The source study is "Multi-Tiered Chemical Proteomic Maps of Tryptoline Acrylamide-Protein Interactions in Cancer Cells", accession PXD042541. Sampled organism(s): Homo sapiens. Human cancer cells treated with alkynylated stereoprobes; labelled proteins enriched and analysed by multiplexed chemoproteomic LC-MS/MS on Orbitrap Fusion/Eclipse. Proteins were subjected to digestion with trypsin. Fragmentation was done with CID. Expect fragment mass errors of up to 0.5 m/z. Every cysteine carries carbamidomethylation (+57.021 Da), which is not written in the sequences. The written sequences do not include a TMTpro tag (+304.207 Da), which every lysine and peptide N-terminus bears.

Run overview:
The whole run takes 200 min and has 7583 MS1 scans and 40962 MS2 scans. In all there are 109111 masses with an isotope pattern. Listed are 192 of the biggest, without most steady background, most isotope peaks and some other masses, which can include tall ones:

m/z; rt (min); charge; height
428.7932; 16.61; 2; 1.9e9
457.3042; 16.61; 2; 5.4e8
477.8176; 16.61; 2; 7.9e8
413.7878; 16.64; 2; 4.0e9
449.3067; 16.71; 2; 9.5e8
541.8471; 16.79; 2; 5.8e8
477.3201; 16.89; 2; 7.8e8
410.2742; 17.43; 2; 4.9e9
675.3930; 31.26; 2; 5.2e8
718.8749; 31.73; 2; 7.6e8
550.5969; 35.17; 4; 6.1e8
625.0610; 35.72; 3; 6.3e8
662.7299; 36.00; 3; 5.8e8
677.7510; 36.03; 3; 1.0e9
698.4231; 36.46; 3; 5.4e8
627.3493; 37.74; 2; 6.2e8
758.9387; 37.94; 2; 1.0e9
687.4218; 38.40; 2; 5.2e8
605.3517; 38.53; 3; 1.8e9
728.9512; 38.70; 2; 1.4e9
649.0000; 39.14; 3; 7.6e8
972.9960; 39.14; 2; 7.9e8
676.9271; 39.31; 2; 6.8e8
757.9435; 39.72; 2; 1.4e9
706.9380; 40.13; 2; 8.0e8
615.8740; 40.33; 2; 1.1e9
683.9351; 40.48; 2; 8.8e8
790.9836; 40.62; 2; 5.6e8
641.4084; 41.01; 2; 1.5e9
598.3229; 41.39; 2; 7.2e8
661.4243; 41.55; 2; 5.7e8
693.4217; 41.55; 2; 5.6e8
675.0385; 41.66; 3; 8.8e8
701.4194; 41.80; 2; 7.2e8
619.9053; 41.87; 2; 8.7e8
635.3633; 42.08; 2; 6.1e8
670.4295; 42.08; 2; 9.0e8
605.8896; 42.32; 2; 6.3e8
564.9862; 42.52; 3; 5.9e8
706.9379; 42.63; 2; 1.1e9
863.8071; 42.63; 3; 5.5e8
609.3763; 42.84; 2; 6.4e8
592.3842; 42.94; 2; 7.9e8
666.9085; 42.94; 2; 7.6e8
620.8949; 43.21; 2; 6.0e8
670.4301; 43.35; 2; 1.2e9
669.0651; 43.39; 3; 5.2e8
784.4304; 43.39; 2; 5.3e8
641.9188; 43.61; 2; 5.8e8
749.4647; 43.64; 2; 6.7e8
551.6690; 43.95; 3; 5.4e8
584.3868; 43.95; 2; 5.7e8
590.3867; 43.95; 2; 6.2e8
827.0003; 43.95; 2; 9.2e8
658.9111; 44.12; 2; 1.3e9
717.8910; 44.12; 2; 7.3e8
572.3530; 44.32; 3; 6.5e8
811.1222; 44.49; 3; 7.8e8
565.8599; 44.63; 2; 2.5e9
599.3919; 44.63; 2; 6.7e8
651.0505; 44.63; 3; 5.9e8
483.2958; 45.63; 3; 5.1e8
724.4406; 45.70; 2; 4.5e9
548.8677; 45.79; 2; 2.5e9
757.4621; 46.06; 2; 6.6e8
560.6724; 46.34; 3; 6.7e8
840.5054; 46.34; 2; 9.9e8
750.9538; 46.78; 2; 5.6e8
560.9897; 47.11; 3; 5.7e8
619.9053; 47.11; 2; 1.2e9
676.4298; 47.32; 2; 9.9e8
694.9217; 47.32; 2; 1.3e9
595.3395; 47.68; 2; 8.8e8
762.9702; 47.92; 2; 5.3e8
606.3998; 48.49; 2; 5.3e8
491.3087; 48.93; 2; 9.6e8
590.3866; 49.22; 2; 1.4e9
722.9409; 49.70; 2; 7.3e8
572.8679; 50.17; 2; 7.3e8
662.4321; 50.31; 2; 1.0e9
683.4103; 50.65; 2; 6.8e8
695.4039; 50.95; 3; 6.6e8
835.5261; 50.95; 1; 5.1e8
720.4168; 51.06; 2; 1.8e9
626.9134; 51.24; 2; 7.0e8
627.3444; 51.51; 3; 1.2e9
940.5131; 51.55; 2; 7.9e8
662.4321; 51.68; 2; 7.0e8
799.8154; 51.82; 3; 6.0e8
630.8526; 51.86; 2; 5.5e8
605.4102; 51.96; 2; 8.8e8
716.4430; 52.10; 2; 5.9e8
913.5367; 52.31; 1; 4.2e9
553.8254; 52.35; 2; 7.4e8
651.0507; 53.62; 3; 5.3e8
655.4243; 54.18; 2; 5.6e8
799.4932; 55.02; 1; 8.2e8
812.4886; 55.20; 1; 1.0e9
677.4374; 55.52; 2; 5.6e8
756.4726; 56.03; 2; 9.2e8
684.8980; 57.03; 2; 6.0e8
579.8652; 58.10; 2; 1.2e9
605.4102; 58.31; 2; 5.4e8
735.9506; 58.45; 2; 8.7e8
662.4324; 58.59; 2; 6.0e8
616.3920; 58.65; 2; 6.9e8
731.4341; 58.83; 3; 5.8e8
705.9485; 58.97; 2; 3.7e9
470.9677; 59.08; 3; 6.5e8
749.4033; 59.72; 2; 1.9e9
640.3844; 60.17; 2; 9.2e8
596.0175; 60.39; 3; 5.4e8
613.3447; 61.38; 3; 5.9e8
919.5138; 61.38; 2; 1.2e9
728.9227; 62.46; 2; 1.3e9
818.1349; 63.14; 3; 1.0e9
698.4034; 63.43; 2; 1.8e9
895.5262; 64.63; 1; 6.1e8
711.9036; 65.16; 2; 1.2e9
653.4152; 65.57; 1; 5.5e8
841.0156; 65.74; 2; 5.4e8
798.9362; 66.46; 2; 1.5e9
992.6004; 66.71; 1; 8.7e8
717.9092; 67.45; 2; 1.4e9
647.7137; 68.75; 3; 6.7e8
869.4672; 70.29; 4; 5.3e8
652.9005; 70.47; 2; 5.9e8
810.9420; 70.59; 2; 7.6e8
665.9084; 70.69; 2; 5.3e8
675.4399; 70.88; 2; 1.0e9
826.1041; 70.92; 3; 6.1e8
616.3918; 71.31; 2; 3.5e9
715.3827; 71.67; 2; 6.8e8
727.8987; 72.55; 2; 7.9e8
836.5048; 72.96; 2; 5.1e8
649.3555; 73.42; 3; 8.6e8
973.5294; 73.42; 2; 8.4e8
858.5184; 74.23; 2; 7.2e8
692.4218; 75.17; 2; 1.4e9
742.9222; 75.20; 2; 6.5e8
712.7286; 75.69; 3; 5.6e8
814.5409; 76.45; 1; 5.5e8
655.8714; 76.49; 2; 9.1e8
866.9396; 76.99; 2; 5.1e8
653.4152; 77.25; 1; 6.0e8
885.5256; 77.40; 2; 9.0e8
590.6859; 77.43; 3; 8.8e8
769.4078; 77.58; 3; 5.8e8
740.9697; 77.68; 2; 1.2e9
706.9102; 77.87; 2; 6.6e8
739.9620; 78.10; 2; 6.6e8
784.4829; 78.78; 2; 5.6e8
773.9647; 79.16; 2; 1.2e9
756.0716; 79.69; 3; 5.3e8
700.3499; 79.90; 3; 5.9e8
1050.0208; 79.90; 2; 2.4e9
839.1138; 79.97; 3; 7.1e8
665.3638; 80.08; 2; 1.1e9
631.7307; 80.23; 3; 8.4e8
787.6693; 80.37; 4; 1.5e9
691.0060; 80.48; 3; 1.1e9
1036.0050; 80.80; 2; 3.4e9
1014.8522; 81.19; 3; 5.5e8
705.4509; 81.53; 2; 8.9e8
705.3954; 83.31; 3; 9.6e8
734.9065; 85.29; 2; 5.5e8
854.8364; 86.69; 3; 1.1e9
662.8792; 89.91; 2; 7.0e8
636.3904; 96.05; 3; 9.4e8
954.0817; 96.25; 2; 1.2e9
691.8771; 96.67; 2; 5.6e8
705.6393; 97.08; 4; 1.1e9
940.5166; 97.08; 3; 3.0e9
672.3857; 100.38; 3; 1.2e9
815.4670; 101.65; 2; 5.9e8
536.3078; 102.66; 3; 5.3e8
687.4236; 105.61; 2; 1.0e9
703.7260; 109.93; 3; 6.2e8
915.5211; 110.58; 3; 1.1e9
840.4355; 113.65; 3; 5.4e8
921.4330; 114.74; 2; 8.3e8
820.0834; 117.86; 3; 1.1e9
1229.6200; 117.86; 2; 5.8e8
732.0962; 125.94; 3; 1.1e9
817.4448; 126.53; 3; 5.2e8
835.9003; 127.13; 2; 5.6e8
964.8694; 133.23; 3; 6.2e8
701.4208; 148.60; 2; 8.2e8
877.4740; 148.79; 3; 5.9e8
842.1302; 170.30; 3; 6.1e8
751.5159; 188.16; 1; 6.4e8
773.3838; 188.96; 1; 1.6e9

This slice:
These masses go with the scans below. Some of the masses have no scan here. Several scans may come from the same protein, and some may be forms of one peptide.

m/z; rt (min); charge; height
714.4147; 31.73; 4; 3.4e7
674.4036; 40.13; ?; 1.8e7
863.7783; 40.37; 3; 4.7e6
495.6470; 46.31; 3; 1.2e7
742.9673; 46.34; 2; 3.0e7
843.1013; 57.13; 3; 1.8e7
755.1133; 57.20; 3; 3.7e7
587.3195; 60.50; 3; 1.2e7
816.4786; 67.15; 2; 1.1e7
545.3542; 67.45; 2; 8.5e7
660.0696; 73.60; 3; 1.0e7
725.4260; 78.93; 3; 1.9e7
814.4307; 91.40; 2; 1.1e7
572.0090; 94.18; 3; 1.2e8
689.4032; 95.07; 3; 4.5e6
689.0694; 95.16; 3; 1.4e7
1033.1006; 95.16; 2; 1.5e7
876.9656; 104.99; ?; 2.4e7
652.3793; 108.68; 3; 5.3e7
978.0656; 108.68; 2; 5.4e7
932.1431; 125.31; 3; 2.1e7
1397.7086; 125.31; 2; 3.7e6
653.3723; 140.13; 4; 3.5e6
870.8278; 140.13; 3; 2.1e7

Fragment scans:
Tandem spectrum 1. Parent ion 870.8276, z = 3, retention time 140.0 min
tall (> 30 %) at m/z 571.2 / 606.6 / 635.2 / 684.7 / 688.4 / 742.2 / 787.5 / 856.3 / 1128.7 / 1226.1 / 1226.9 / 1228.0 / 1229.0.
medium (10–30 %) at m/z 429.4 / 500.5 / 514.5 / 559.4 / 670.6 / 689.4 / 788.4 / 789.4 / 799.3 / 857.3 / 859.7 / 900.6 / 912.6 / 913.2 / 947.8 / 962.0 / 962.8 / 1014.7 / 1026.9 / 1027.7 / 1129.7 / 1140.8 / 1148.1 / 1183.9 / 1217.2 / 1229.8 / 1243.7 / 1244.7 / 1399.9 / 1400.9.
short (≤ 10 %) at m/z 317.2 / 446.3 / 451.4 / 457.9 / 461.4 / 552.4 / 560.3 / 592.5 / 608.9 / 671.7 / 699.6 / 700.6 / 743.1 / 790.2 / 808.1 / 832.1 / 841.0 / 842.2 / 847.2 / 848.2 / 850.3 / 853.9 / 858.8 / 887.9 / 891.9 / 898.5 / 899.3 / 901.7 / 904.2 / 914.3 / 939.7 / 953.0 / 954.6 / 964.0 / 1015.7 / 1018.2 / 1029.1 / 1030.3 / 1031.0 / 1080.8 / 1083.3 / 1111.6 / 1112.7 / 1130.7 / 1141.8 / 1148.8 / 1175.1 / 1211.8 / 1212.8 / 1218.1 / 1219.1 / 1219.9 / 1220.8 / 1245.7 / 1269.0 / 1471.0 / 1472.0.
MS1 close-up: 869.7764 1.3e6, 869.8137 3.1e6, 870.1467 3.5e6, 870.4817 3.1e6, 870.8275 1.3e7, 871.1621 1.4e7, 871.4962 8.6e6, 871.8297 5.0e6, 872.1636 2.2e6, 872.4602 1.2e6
Proposed sequence: RPGLEGLLAGVDNNLVELEAAR
Match probability: 0.99
Other candidates: none close
From: E3 ubiquitin-protein ligase TRIM56 (TRIM56, Q9BRZ2)
Fragment annotation: y3 (317.2) | b5++ (429.4) | y4 (446.3) | b6++ (457.9) | b1 (461.4) | b7++ (514.5) | y5 (559.4) | y5 iso1 (560.3) | b8++ (571.2) | b9++ (606.6) | b10++ (635.2) | b11++ (684.7) | y6 (688.4) | y6 iso1 (689.4) | b12++ (742.2) | y7 (787.5) | y7 iso1 (788.4) | b13++ (799.3) | b14++ (856.3) | y8 (900.6) | y8 iso1 (901.7) | b15++ (912.6) | b16++ (962.0) | y9 (1014.7) | y9 iso1 (1015.7) | b17++ or y20++ (1026.9) | b18++ (1083.3) | y10 (1128.7) | y10 iso1 (1129.7) | b8 (1140.8) | b8 iso1 (1141.8) | b19++ (1148.1) | b9 (1211.8) | y11 (1243.7) | y11 iso1 (1244.7) | y13 (1399.9) | y13 iso1 (1400.9) | y14 (1471.0)

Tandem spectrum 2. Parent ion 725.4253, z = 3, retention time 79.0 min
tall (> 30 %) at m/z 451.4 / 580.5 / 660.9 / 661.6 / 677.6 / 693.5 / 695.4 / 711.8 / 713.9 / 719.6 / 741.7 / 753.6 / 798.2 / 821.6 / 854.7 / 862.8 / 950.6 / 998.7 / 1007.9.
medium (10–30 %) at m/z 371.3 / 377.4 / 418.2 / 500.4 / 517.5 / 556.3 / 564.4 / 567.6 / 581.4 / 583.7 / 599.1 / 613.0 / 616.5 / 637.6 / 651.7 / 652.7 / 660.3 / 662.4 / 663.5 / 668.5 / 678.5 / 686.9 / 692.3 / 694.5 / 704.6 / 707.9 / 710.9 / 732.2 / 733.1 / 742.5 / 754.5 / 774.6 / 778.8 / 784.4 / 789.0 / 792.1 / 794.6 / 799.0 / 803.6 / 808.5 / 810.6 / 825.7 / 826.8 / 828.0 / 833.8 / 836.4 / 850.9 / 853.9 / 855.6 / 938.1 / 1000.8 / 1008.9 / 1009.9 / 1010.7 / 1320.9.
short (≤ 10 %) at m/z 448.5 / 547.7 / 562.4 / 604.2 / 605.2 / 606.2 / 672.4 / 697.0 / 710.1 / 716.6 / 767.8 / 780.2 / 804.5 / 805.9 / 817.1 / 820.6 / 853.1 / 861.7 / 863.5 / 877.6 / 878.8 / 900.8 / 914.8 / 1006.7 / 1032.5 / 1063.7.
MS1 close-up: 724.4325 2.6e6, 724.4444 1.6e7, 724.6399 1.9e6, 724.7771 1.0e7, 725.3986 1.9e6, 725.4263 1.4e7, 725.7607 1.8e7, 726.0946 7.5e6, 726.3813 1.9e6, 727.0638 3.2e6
Proposed sequence: IVVHTPCIEQLEK
Match probability: 0.99
Other candidates: none close
From: Diacylglycerol kinase zeta (DGKZ, Q13574)
Fragment annotation: b4++ (377.4) | y1 (451.4) | b2 (517.5) | b7++ (556.3) | y2-H2O (562.4) | y2 (580.5) | y2 iso1 (581.4) | b3 (616.5) | y8++ (660.9) | b9++ (677.6) | y3 (693.5) | y3 iso1 (694.5) | y9++ (711.8) | precursor-H2O+++ (719.6) | b10++ (741.7) | b4 (753.6) | b4 iso1 (754.5) | y10++ (780.2) | b11++ (798.2) | y4-H2O (803.6) | y4 (821.6) | b5 (854.7) | b5 iso1 (855.6) | b12++ (862.8) | y5 (950.6) | y6 (1063.7)

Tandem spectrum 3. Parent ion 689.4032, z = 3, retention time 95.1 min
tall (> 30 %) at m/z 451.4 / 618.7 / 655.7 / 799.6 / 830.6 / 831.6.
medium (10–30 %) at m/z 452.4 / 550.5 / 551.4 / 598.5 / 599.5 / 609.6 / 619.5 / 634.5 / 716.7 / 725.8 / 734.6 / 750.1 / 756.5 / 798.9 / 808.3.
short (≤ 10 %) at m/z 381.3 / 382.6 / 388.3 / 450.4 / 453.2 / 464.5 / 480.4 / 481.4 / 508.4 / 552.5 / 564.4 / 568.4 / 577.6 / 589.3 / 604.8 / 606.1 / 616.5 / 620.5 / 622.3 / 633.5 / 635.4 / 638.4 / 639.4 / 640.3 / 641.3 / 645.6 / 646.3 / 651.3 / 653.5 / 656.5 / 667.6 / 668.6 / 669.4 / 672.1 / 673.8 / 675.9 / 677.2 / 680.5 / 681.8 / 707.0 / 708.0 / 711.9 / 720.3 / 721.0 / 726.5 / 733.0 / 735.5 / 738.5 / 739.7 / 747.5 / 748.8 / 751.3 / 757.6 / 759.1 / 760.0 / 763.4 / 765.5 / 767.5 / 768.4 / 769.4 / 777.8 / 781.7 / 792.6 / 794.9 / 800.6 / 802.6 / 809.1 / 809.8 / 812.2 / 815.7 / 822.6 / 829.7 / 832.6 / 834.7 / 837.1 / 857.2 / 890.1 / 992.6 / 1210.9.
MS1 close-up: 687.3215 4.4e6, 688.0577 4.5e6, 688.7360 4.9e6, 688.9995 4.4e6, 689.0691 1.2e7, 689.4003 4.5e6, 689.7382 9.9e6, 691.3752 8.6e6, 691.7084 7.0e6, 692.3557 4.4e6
Proposed sequence: ETVPVPPEGVASFK at M+1
Match probability: 0.99
Other candidates: none close
From: E3 ubiquitin-protein ligase TRIM56 (TRIM56, Q9BRZ2)
Fragment annotation: y1 (451.4) | y1 iso1 (452.4) | y2 (598.5) | y2 iso1 (599.5) | b9++ (606.1) | y9-H2O++ (609.6) | y9++ (618.7) | b3 (634.5) | b3 iso1 (635.4) | b10++ (655.7) | y11++ (716.7) | b12-H2O++ (725.8) | b12++ (734.6) | y4-H2O (738.5) | y4 (756.5) | y4 iso1 (757.6) | b13-H2O++ (798.9) | b13++ or y13-NH3++ (808.3) | b5 (830.6) | b5 iso1 (831.6)

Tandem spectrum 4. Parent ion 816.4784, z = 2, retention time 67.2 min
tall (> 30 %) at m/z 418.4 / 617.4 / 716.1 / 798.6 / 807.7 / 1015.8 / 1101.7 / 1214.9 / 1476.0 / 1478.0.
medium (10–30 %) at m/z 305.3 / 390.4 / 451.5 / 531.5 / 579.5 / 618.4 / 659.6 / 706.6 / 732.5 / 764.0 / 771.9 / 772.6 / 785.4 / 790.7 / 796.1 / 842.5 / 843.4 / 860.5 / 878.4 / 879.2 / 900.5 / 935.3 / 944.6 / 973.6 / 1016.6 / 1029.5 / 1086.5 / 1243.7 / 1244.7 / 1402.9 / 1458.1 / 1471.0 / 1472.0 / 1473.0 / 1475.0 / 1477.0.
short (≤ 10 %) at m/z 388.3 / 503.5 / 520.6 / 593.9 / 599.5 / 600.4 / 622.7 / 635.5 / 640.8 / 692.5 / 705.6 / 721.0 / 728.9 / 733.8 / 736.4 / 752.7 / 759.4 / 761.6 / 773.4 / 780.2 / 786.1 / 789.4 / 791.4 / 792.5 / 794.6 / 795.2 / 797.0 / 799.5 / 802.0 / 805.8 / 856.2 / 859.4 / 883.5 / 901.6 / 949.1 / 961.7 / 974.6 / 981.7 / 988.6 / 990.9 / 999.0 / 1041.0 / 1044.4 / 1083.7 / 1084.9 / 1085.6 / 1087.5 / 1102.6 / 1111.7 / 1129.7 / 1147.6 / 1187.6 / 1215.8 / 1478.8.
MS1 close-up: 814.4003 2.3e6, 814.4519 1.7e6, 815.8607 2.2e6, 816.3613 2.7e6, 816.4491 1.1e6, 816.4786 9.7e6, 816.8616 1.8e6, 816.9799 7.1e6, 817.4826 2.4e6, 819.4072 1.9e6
Proposed sequence: LIQIQDNGTGIR
Match probability: 0.99
Other candidates: none close
From: DNA mismatch repair protein Mlh1 (MLH1, P40692)
Fragment annotation: a1 (390.4) | b1 (418.4) | b2 (531.5) | y6 (617.4) | y6 iso1 (618.4) | b3 (659.6) | y7 (732.5) | b4 (772.6) | b4 iso1 (773.4) | precursor-H2O++ (807.7) | y8-H2O (842.5) | y8 (860.5) | b5-NH3 (883.5) | y9 (973.6) | y9 iso1 (974.6) | b6 (1015.8) | b6 iso1 (1016.6) | y10-H2O (1083.7) | y10 (1101.7) | y10 iso1 (1102.6) | b7-H2O (1111.7) | b7 (1129.7) | y11 (1214.9) | y11 iso1 (1215.8) | b11 (1458.1)

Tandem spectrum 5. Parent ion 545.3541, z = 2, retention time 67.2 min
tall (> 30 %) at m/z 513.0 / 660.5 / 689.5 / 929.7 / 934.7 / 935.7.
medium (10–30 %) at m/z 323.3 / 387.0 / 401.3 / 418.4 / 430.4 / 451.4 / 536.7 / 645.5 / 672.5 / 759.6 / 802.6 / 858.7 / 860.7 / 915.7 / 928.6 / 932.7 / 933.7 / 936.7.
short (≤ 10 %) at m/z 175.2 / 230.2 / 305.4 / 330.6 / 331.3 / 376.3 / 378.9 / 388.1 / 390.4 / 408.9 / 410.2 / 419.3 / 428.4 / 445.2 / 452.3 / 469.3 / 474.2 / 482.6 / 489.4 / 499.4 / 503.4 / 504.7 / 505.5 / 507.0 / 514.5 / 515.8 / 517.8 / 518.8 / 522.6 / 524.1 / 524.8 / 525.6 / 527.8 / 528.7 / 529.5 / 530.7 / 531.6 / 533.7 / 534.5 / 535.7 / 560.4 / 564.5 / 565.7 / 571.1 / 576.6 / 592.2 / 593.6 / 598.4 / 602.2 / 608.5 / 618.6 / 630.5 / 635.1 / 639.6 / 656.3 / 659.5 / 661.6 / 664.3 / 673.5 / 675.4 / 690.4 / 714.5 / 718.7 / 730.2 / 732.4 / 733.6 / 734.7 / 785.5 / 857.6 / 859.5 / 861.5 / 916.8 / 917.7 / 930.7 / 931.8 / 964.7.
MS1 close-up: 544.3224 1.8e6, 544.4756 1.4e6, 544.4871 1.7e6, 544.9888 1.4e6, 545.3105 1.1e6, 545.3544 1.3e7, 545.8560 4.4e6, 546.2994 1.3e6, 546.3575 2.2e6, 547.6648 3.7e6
Proposed sequence: ILEVVGR
Match probability: 0.95
Other candidates: none close
From: DNA mismatch repair protein Mlh1 (MLH1, P40692)
Fragment annotation: y1 (175.2) | y3 (331.3) | a1 (390.4) | b1 (418.4) | b1 iso1 (419.3) | y4 (430.4) | precursor-H2O++ (536.7) | b3 (660.5) | b3 iso1 (661.6) | y6 (672.5) | y6 iso1 (673.5) | b4 (759.6) | b5 (858.7) | b5 iso1 (859.5) | b6 (915.7) | b6 iso1 (916.8)

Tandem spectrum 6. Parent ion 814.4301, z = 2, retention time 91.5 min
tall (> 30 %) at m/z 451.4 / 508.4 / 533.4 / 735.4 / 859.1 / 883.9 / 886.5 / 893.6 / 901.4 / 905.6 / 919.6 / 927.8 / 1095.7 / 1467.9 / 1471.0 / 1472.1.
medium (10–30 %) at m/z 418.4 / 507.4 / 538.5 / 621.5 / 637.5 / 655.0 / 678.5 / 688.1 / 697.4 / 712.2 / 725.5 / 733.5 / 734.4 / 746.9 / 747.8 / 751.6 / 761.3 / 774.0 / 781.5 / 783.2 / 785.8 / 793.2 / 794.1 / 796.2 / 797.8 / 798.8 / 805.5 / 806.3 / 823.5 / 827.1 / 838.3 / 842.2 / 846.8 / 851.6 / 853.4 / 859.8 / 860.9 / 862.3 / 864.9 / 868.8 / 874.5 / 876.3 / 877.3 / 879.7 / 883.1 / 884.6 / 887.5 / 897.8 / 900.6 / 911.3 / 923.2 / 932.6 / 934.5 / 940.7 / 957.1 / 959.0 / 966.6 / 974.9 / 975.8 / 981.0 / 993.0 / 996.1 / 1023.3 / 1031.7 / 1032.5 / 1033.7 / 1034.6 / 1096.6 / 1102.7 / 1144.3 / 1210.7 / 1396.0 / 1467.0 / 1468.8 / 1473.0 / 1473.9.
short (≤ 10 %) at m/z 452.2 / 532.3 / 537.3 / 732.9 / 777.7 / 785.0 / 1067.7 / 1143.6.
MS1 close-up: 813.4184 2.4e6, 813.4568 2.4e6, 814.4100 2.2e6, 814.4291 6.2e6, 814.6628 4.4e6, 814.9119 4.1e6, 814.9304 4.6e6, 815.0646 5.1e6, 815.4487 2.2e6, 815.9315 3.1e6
Proposed sequence: LDSDAAGVFCIR
Match probability: 0.99
Other candidates: none close
From: DNA-directed RNA polymerase I subunit RPA43 (POLR1F, Q3B726)
Fragment annotation: b1 (418.4) | b2 (533.4) | b4 (735.4) | y6 (751.6) | y8 (893.6) | b7 (934.5) | b8 (1033.7) | b8 iso1 (1034.6) | y10 (1095.7) | y10 iso1 (1096.6) | y11 (1210.7)

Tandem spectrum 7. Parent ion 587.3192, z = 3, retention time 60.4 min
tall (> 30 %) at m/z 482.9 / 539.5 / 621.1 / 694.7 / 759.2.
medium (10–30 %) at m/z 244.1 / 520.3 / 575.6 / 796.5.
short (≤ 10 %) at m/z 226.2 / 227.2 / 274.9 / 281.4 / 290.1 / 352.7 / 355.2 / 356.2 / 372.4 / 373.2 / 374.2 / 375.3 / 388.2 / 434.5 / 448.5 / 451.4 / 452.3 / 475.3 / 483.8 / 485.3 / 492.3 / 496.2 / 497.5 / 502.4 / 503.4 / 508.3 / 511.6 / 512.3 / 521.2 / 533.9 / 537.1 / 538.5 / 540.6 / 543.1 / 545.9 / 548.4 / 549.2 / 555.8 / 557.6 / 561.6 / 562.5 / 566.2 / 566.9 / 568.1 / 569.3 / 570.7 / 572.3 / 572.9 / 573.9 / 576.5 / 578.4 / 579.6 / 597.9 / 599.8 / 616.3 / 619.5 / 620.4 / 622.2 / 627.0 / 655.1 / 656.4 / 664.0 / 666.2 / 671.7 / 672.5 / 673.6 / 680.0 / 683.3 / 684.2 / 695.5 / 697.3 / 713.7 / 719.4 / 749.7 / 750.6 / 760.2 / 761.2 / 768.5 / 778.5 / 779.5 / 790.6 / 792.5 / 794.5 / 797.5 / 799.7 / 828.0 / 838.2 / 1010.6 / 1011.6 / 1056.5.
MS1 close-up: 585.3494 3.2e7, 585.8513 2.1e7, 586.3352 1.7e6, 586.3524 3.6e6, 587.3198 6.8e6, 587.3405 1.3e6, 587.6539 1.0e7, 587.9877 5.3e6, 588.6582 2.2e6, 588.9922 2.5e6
Proposed sequence: M[Oxidation]ACLGEGAAGAK
Match probability: 0.45
Other candidates: none close
From: Putative ankyrin repeat domain-containing protein 26-like protein (ANKRD26P1, Q6NSI1), if the peptide is right
Fragment annotation: y1++ (226.2) | y1 (451.4) | y8++ (482.9) | b7++ (520.3) | y9++ (539.5) | y3 (579.6) | y11++ (655.1) | b3 (683.3) | b3 iso1 (684.2) | b4 (796.5) | b4 iso1 (797.5)

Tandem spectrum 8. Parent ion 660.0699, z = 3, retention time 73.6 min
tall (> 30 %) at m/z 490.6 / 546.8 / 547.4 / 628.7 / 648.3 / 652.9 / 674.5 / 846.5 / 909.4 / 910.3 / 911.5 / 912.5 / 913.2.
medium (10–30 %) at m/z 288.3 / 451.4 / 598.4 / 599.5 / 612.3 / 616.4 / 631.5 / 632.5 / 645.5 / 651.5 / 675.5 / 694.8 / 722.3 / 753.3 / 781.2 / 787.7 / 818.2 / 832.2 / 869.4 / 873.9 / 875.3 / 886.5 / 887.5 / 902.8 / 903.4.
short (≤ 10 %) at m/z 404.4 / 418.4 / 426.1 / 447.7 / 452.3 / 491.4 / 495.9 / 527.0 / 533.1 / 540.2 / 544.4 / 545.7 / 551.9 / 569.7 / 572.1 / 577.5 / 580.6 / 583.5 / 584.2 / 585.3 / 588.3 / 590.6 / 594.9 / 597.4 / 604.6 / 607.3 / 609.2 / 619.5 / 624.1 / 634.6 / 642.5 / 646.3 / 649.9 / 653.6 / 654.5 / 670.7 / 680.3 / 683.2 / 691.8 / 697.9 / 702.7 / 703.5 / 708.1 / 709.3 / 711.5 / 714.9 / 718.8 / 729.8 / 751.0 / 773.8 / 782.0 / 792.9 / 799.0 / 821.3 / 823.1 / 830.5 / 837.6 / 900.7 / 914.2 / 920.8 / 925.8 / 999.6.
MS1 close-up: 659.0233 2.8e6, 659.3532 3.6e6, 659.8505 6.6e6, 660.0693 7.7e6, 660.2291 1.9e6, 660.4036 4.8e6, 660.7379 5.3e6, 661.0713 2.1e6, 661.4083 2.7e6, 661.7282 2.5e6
Proposed sequence: LKELPDTVGELR
Match probability: 0.99
Other candidates: none close
From: E3 ubiquitin-protein ligase LRSAM1 (LRSAM1, Q6UWE0)
Fragment annotation: y2 (288.3) | b1 (418.4) | b3++ (490.6) | b4++ (546.8) | b6++ (652.9) | y6 (674.5) | b7++ (703.5) | b8++ (753.3) | y11++ (781.2) | b10++ (846.5) | y8 (886.5) | y8 iso1 (887.5) | b11++ (902.8) | y9 (999.6)

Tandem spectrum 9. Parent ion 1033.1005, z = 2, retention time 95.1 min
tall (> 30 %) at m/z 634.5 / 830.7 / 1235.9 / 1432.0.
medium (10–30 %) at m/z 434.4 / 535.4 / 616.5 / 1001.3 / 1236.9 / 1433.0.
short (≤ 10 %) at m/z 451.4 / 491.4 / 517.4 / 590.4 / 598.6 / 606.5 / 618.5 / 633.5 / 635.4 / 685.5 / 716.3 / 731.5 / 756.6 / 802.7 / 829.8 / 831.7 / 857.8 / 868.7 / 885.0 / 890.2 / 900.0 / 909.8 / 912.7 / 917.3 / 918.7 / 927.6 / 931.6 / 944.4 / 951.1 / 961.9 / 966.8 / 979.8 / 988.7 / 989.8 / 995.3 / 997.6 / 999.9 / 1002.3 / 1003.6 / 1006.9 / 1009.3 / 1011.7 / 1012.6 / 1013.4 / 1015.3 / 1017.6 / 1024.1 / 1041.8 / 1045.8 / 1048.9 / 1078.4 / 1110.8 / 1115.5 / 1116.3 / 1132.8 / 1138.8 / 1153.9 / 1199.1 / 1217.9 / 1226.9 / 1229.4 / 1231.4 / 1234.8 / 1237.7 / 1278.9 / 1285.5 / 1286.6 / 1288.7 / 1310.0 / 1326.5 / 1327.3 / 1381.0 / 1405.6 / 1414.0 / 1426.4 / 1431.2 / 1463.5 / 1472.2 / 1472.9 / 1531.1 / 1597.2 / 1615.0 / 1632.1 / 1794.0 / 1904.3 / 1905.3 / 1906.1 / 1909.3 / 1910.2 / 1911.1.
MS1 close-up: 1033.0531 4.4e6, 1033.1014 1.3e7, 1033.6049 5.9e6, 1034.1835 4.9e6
Proposed sequence: ETVPVPPEGVASFK
Match probability: 0.99
Other candidates: none close
From: E3 ubiquitin-protein ligase TRIM56 (TRIM56, Q9BRZ2)
Fragment annotation: b1 (434.4) | y1 (451.4) | b2-H2O (517.4) | b2 (535.4) | y2 (598.6) | a3 (606.5) | b3-H2O (616.5) | y9++ (618.5) | b3 (634.5) | b3 iso1 (635.4) | y3 (685.5) | b4 (731.5) | y4 (756.6) | a5 (802.7) | b5 (830.7) | b5 iso1 (831.7) | b6-H2O (909.8) | y6 (912.7) | b6 (927.6) | y7 (1041.8) | y8 (1138.8) | b8 (1153.9) | y9 (1235.9) | y9 iso1 (1236.9) | b10 (1310.0) | b11 (1381.0) | y11-H2O (1414.0) | y11 (1432.0) | y11 iso1 (1433.0) | y12 (1531.1) | y13 (1632.1)

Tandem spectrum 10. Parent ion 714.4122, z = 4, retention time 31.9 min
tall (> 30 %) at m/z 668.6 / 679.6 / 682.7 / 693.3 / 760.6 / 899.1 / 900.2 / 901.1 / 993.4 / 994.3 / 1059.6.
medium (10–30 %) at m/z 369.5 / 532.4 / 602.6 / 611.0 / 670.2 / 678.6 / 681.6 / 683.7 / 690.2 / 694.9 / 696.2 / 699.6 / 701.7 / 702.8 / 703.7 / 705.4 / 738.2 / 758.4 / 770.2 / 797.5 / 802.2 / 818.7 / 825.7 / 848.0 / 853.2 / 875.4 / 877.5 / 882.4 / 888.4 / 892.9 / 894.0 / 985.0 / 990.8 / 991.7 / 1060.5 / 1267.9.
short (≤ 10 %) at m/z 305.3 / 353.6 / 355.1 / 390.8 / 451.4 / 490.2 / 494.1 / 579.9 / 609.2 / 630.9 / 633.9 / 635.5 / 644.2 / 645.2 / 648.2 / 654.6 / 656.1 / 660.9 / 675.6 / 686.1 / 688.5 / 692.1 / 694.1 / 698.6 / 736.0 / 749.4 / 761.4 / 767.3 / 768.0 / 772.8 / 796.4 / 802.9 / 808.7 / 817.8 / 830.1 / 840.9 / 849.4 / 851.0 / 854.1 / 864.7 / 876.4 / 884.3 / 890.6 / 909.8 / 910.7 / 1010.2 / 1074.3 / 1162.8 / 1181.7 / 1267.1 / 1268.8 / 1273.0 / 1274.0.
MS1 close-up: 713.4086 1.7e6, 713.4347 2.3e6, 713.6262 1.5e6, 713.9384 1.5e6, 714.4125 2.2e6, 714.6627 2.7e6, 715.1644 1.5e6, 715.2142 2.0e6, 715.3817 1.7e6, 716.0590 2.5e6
Proposed sequence: KPQEEDSPGPSTSSVLKR
Match probability: 0.90
Other candidates: none close
From: Selenoprotein S (SELENOS, Q9BQE4)
Fragment annotation: b1++ (369.5) | b5++ (611.0) | y10++ or b6++ (668.6) | y12++ or b8++ (760.6) | y14++ (882.4) | y6 (993.4) | y17++ (1059.6) | y8 (1181.7)

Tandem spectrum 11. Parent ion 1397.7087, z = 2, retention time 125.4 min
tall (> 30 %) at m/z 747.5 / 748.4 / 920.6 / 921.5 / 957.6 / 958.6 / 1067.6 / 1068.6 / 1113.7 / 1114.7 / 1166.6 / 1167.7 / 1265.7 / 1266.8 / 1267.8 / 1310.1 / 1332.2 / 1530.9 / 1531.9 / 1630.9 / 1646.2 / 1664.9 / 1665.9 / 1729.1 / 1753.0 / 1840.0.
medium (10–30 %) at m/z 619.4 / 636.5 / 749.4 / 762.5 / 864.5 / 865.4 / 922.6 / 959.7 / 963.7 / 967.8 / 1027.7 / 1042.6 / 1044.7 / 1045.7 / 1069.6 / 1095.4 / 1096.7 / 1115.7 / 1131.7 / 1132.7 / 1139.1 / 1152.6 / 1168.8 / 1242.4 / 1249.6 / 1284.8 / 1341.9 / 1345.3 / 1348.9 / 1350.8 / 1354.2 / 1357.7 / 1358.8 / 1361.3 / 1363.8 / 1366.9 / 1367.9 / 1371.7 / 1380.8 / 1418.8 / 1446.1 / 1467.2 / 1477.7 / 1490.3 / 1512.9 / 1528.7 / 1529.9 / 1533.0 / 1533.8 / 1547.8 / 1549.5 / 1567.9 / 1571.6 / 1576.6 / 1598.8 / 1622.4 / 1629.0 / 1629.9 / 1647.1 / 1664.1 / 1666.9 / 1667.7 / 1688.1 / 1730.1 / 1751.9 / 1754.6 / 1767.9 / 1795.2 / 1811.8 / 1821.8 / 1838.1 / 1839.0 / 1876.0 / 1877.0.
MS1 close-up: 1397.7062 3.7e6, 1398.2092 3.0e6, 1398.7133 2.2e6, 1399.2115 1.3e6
Proposed sequence: GEQQPISSPWDVVFGTSGSEVQR
Match probability: 0.99
Other candidates: none close
From: NHL repeat-containing protein 2 (NHLRC2, Q8NBF2)
Fragment annotation: b3 (619.4) | b4 (747.5) | b4 iso1 (748.4) | y7 (762.5) | y9 (920.6) | b6 (957.6) | b7-NH3 (1027.7) | b7 (1044.7) | b7 iso1 (1045.7) | y10 (1067.6) | b8-H2O (1113.7) | b8-NH3 (1114.7) | b8-NH3 iso1 (1115.7) | b8 (1131.7) | y21++ (1152.6) | y11 (1166.6) | y12 (1265.7) | y13 (1380.8) | b11 (1529.9) | b12 (1629.0) | b12 iso1 (1629.9)

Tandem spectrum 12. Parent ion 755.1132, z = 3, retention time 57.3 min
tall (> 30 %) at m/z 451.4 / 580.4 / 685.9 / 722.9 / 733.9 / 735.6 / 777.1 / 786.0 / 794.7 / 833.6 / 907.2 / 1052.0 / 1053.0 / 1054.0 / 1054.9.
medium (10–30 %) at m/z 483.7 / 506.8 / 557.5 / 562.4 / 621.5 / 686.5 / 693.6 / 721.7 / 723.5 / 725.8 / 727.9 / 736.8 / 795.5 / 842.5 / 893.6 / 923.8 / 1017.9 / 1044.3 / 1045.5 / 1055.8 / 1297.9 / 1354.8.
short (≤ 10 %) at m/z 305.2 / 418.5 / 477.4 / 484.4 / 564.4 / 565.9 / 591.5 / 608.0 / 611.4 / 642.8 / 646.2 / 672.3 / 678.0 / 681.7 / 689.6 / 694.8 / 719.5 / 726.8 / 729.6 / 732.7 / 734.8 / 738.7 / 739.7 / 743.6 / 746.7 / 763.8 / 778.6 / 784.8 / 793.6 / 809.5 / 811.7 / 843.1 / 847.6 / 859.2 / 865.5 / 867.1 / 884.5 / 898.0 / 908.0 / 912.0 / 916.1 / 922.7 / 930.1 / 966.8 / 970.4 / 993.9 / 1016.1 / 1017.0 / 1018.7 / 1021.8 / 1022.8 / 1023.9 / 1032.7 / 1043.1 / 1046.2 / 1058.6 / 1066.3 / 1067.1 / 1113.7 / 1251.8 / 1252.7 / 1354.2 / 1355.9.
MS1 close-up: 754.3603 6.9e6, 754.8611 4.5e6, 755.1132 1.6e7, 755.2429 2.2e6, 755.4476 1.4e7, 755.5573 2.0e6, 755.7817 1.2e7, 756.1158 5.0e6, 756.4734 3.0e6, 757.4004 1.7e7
Proposed sequence: NKDFQEVTLEK
Match probability: 0.99
Other candidates: none close
From: Nuclear prelamin A recognition factor (NARF, Q9UHQ1) (or a close relative)
Fragment annotation: y1 (451.4) | b4++ (557.5) | y2-H2O (562.4) | y2 (580.4) | b5++ (621.5) | b6++ (685.9) | y3 (693.6) | y3 iso1 (694.8) | b7++ (735.6) | b8-H2O++ (777.1) | b8++ (786.0) | y4 (794.7) | y4 iso1 (795.5) | b2-H2O or b9-H2O++ (833.6) | b9++ (842.5) | y5 (893.6) | b10++ (907.2) | b3 (966.8) | y6 (1022.8) | y6 iso1 (1023.9) | b4 (1113.7) | y8 (1297.9)

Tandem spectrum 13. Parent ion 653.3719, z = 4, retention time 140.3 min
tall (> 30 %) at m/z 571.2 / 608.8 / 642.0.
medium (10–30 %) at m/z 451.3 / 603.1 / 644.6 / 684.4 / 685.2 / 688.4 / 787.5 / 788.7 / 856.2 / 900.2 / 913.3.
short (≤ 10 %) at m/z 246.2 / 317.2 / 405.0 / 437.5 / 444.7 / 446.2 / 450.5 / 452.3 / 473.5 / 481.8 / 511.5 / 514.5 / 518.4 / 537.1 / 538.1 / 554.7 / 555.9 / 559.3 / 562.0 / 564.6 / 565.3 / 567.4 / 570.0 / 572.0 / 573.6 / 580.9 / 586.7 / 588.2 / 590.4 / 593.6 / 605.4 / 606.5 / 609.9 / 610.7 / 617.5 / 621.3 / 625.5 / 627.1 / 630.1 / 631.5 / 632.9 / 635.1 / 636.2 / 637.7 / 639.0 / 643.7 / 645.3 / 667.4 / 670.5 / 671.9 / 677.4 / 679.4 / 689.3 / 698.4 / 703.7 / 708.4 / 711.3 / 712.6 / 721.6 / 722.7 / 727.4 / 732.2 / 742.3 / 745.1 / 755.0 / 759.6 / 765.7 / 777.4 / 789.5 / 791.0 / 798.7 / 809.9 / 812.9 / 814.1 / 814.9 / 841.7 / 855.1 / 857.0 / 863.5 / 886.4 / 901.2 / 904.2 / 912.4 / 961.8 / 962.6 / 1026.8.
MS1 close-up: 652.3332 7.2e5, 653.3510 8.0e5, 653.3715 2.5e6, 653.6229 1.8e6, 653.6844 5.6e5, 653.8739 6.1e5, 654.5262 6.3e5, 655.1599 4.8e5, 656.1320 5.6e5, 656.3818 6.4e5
Same neutral mass as scan 1, at another charge and at about the same time. Shared peaks include scan 1's b10++, b11++, b14++, y4, y5, y6, y7 and y8.
Proposed sequence: RPGLEGLLAGVDNNLVELEAAR
Match probability: 0.99
Other candidates: none close
From: E3 ubiquitin-protein ligase TRIM56 (TRIM56, Q9BRZ2)
Fragment annotation: y2 (246.2) | y4 (446.2) | y5 (559.3) | b8++ (571.2) | b10++ (635.1) | b11++ (684.4) | y6 (688.4) | y6 iso1 (689.3) | y7 (787.5) | y7 iso1 (788.7) | b14++ (856.2) | y8 (900.2) | y8 iso1 (901.2)

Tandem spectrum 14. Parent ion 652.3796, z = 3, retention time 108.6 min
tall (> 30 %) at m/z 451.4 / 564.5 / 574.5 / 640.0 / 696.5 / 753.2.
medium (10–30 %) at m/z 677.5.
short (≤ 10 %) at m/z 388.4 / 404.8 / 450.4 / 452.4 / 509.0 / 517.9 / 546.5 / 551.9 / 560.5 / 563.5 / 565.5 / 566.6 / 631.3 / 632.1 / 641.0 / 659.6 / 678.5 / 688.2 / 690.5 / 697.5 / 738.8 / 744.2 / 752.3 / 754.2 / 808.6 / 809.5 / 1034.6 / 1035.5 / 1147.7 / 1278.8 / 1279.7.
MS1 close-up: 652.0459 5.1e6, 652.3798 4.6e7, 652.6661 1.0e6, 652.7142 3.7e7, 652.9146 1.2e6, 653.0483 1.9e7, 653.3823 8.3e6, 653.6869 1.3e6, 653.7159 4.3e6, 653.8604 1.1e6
Proposed sequence: M[Oxidation]IENLLDLNQK
Match probability: 0.90
Other candidates: none close
From: Isoform 3 of Bridge-like lipid transfer protein family member 2 (BLTP2, Q14667-3)
Fragment annotation: b4++ (404.8) | y1 (451.4) | y6++ or b6++ (517.9) | y7++ (574.5) | b10++ (753.2) | b4 (808.6) | b4 iso1 (809.5) | y7 (1147.7)

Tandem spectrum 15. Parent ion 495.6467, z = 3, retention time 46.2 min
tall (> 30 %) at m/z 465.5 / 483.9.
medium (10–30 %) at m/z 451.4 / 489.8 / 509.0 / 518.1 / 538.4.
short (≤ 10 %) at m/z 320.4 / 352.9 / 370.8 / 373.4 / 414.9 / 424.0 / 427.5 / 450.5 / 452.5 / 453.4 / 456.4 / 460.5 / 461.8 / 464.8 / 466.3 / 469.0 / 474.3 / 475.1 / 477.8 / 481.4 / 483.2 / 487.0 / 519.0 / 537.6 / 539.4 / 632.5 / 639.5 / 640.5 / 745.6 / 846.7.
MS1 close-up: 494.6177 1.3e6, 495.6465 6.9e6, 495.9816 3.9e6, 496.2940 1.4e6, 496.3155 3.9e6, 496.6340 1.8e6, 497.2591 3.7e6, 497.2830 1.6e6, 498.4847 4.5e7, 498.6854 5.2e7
Proposed sequence: EVVLTTSK
Match probability: 0.99
Other candidates: none close
From: Diacylglycerol kinase zeta (DGKZ, Q13574)
Fragment annotation: y3++ (320.4) | y4++ (370.8) | b4++ (373.4) | b5-H2O++ (414.9) | b5++ (424.0) | y1 (451.4) | y1 iso1 (452.5) | b6-H2O++ (465.5) | b6++ (474.3) | precursor-H2O+++ (489.8) | b7-H2O++ (509.0) | b7++ or y7-NH3++ (518.1) | y2 (538.4) | y2 iso1 (539.4) | b3 (632.5) | y3 (639.5) | y3 iso1 (640.5) | b4 (745.6) | b5 (846.7)

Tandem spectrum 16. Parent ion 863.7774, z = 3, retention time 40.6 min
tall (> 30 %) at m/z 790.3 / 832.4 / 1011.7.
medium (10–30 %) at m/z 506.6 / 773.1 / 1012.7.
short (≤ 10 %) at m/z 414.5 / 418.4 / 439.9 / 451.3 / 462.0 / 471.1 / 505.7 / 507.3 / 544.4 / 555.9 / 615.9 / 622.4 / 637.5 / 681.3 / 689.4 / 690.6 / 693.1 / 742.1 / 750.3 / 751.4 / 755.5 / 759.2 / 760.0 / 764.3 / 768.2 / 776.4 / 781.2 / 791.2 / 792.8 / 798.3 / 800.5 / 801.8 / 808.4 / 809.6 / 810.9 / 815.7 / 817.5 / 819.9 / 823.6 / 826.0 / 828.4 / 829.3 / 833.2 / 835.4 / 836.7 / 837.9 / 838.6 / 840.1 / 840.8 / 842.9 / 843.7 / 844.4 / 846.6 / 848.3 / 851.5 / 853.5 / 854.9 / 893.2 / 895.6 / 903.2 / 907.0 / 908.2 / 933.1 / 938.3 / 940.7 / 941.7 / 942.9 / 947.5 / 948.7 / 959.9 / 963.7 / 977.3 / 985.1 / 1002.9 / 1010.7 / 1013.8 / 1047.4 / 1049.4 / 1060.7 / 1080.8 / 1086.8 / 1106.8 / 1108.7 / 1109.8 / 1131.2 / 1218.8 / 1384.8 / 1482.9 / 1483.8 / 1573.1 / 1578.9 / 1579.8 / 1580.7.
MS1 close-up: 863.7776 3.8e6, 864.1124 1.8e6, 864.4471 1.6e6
Proposed sequence: SGLQHLAPPPPTPGAPCSESER
Match probability: 0.60
Other candidates: none close
From: Diacylglycerol kinase zeta (DGKZ, Q13574), if the peptide is right
Fragment annotation: b5++ (414.5) | b6++ (471.1) | b7++ (506.6) | b4 (690.6) | y13++ (693.1) | y15++ (790.3) | y7-H2O (846.6) | b6 (940.7) | b6 iso1 (941.7) | b7 (1011.7) | b7 iso1 (1012.7) | y15 (1578.9)

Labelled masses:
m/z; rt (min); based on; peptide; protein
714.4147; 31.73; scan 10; KPQEEDSPGPSTSSVLKR; SELENOS
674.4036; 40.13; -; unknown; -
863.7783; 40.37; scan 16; SGLQHLAPPPPTPGAPCSESER (uncertain); DGKZ, if the peptide is right
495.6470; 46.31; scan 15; EVVLTTSK; DGKZ
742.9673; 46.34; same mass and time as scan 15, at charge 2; EVVLTTSK; DGKZ
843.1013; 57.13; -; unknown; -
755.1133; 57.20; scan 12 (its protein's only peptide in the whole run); NKDFQEVTLEK; NARF (or a close relative) (rests on one peptide)
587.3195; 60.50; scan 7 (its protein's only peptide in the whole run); M[Oxidation]ACLGEGAAGAK (only a guess); ANKRD26P1, if the peptide is right (rests on one peptide)
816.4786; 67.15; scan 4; LIQIQDNGTGIR; MLH1
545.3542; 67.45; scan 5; ILEVVGR; MLH1
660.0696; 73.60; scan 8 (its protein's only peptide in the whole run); LKELPDTVGELR; LRSAM1 (rests on one peptide)
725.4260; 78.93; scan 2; IVVHTPCIEQLEK; DGKZ
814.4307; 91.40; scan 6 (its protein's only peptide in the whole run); LDSDAAGVFCIR; POLR1F (rests on one peptide)
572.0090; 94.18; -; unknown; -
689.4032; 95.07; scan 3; ETVPVPPEGVASFK at M+1; TRIM56
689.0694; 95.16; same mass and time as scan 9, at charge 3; ETVPVPPEGVASFK; TRIM56
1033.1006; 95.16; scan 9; ETVPVPPEGVASFK; TRIM56
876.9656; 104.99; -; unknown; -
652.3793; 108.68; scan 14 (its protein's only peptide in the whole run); M[Oxidation]IENLLDLNQK; BLTP2 (rests on one peptide)
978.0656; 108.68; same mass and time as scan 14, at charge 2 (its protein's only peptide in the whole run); M[Oxidation]IENLLDLNQK; BLTP2 (rests on one peptide)
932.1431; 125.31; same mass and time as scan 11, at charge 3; GEQQPISSPWDVVFGTSGSEVQR; NHLRC2
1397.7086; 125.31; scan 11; GEQQPISSPWDVVFGTSGSEVQR; NHLRC2
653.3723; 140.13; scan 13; RPGLEGLLAGVDNNLVELEAAR; TRIM56
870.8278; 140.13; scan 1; RPGLEGLLAGVDNNLVELEAAR; TRIM56

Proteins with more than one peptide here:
- Scans 1, 3, 9 and 13: 2 peptides of E3 ubiquitin-protein ligase TRIM56 (TRIM56, Q9BRZ2). These scans cover residues 61-74 and 213-234 of its 755 residues.
- Scans 2 and 15: 2 peptides of Diacylglycerol kinase zeta (DGKZ, Q13574). These scans cover residues 135-147 and 586-593 of its 928 residues. Scan 16 may belong here too.
- Scans 4 and 5: 2 peptides of DNA mismatch repair protein Mlh1 (MLH1, P40692). These scans cover residues 58-69 and 176-182 of its 756 residues.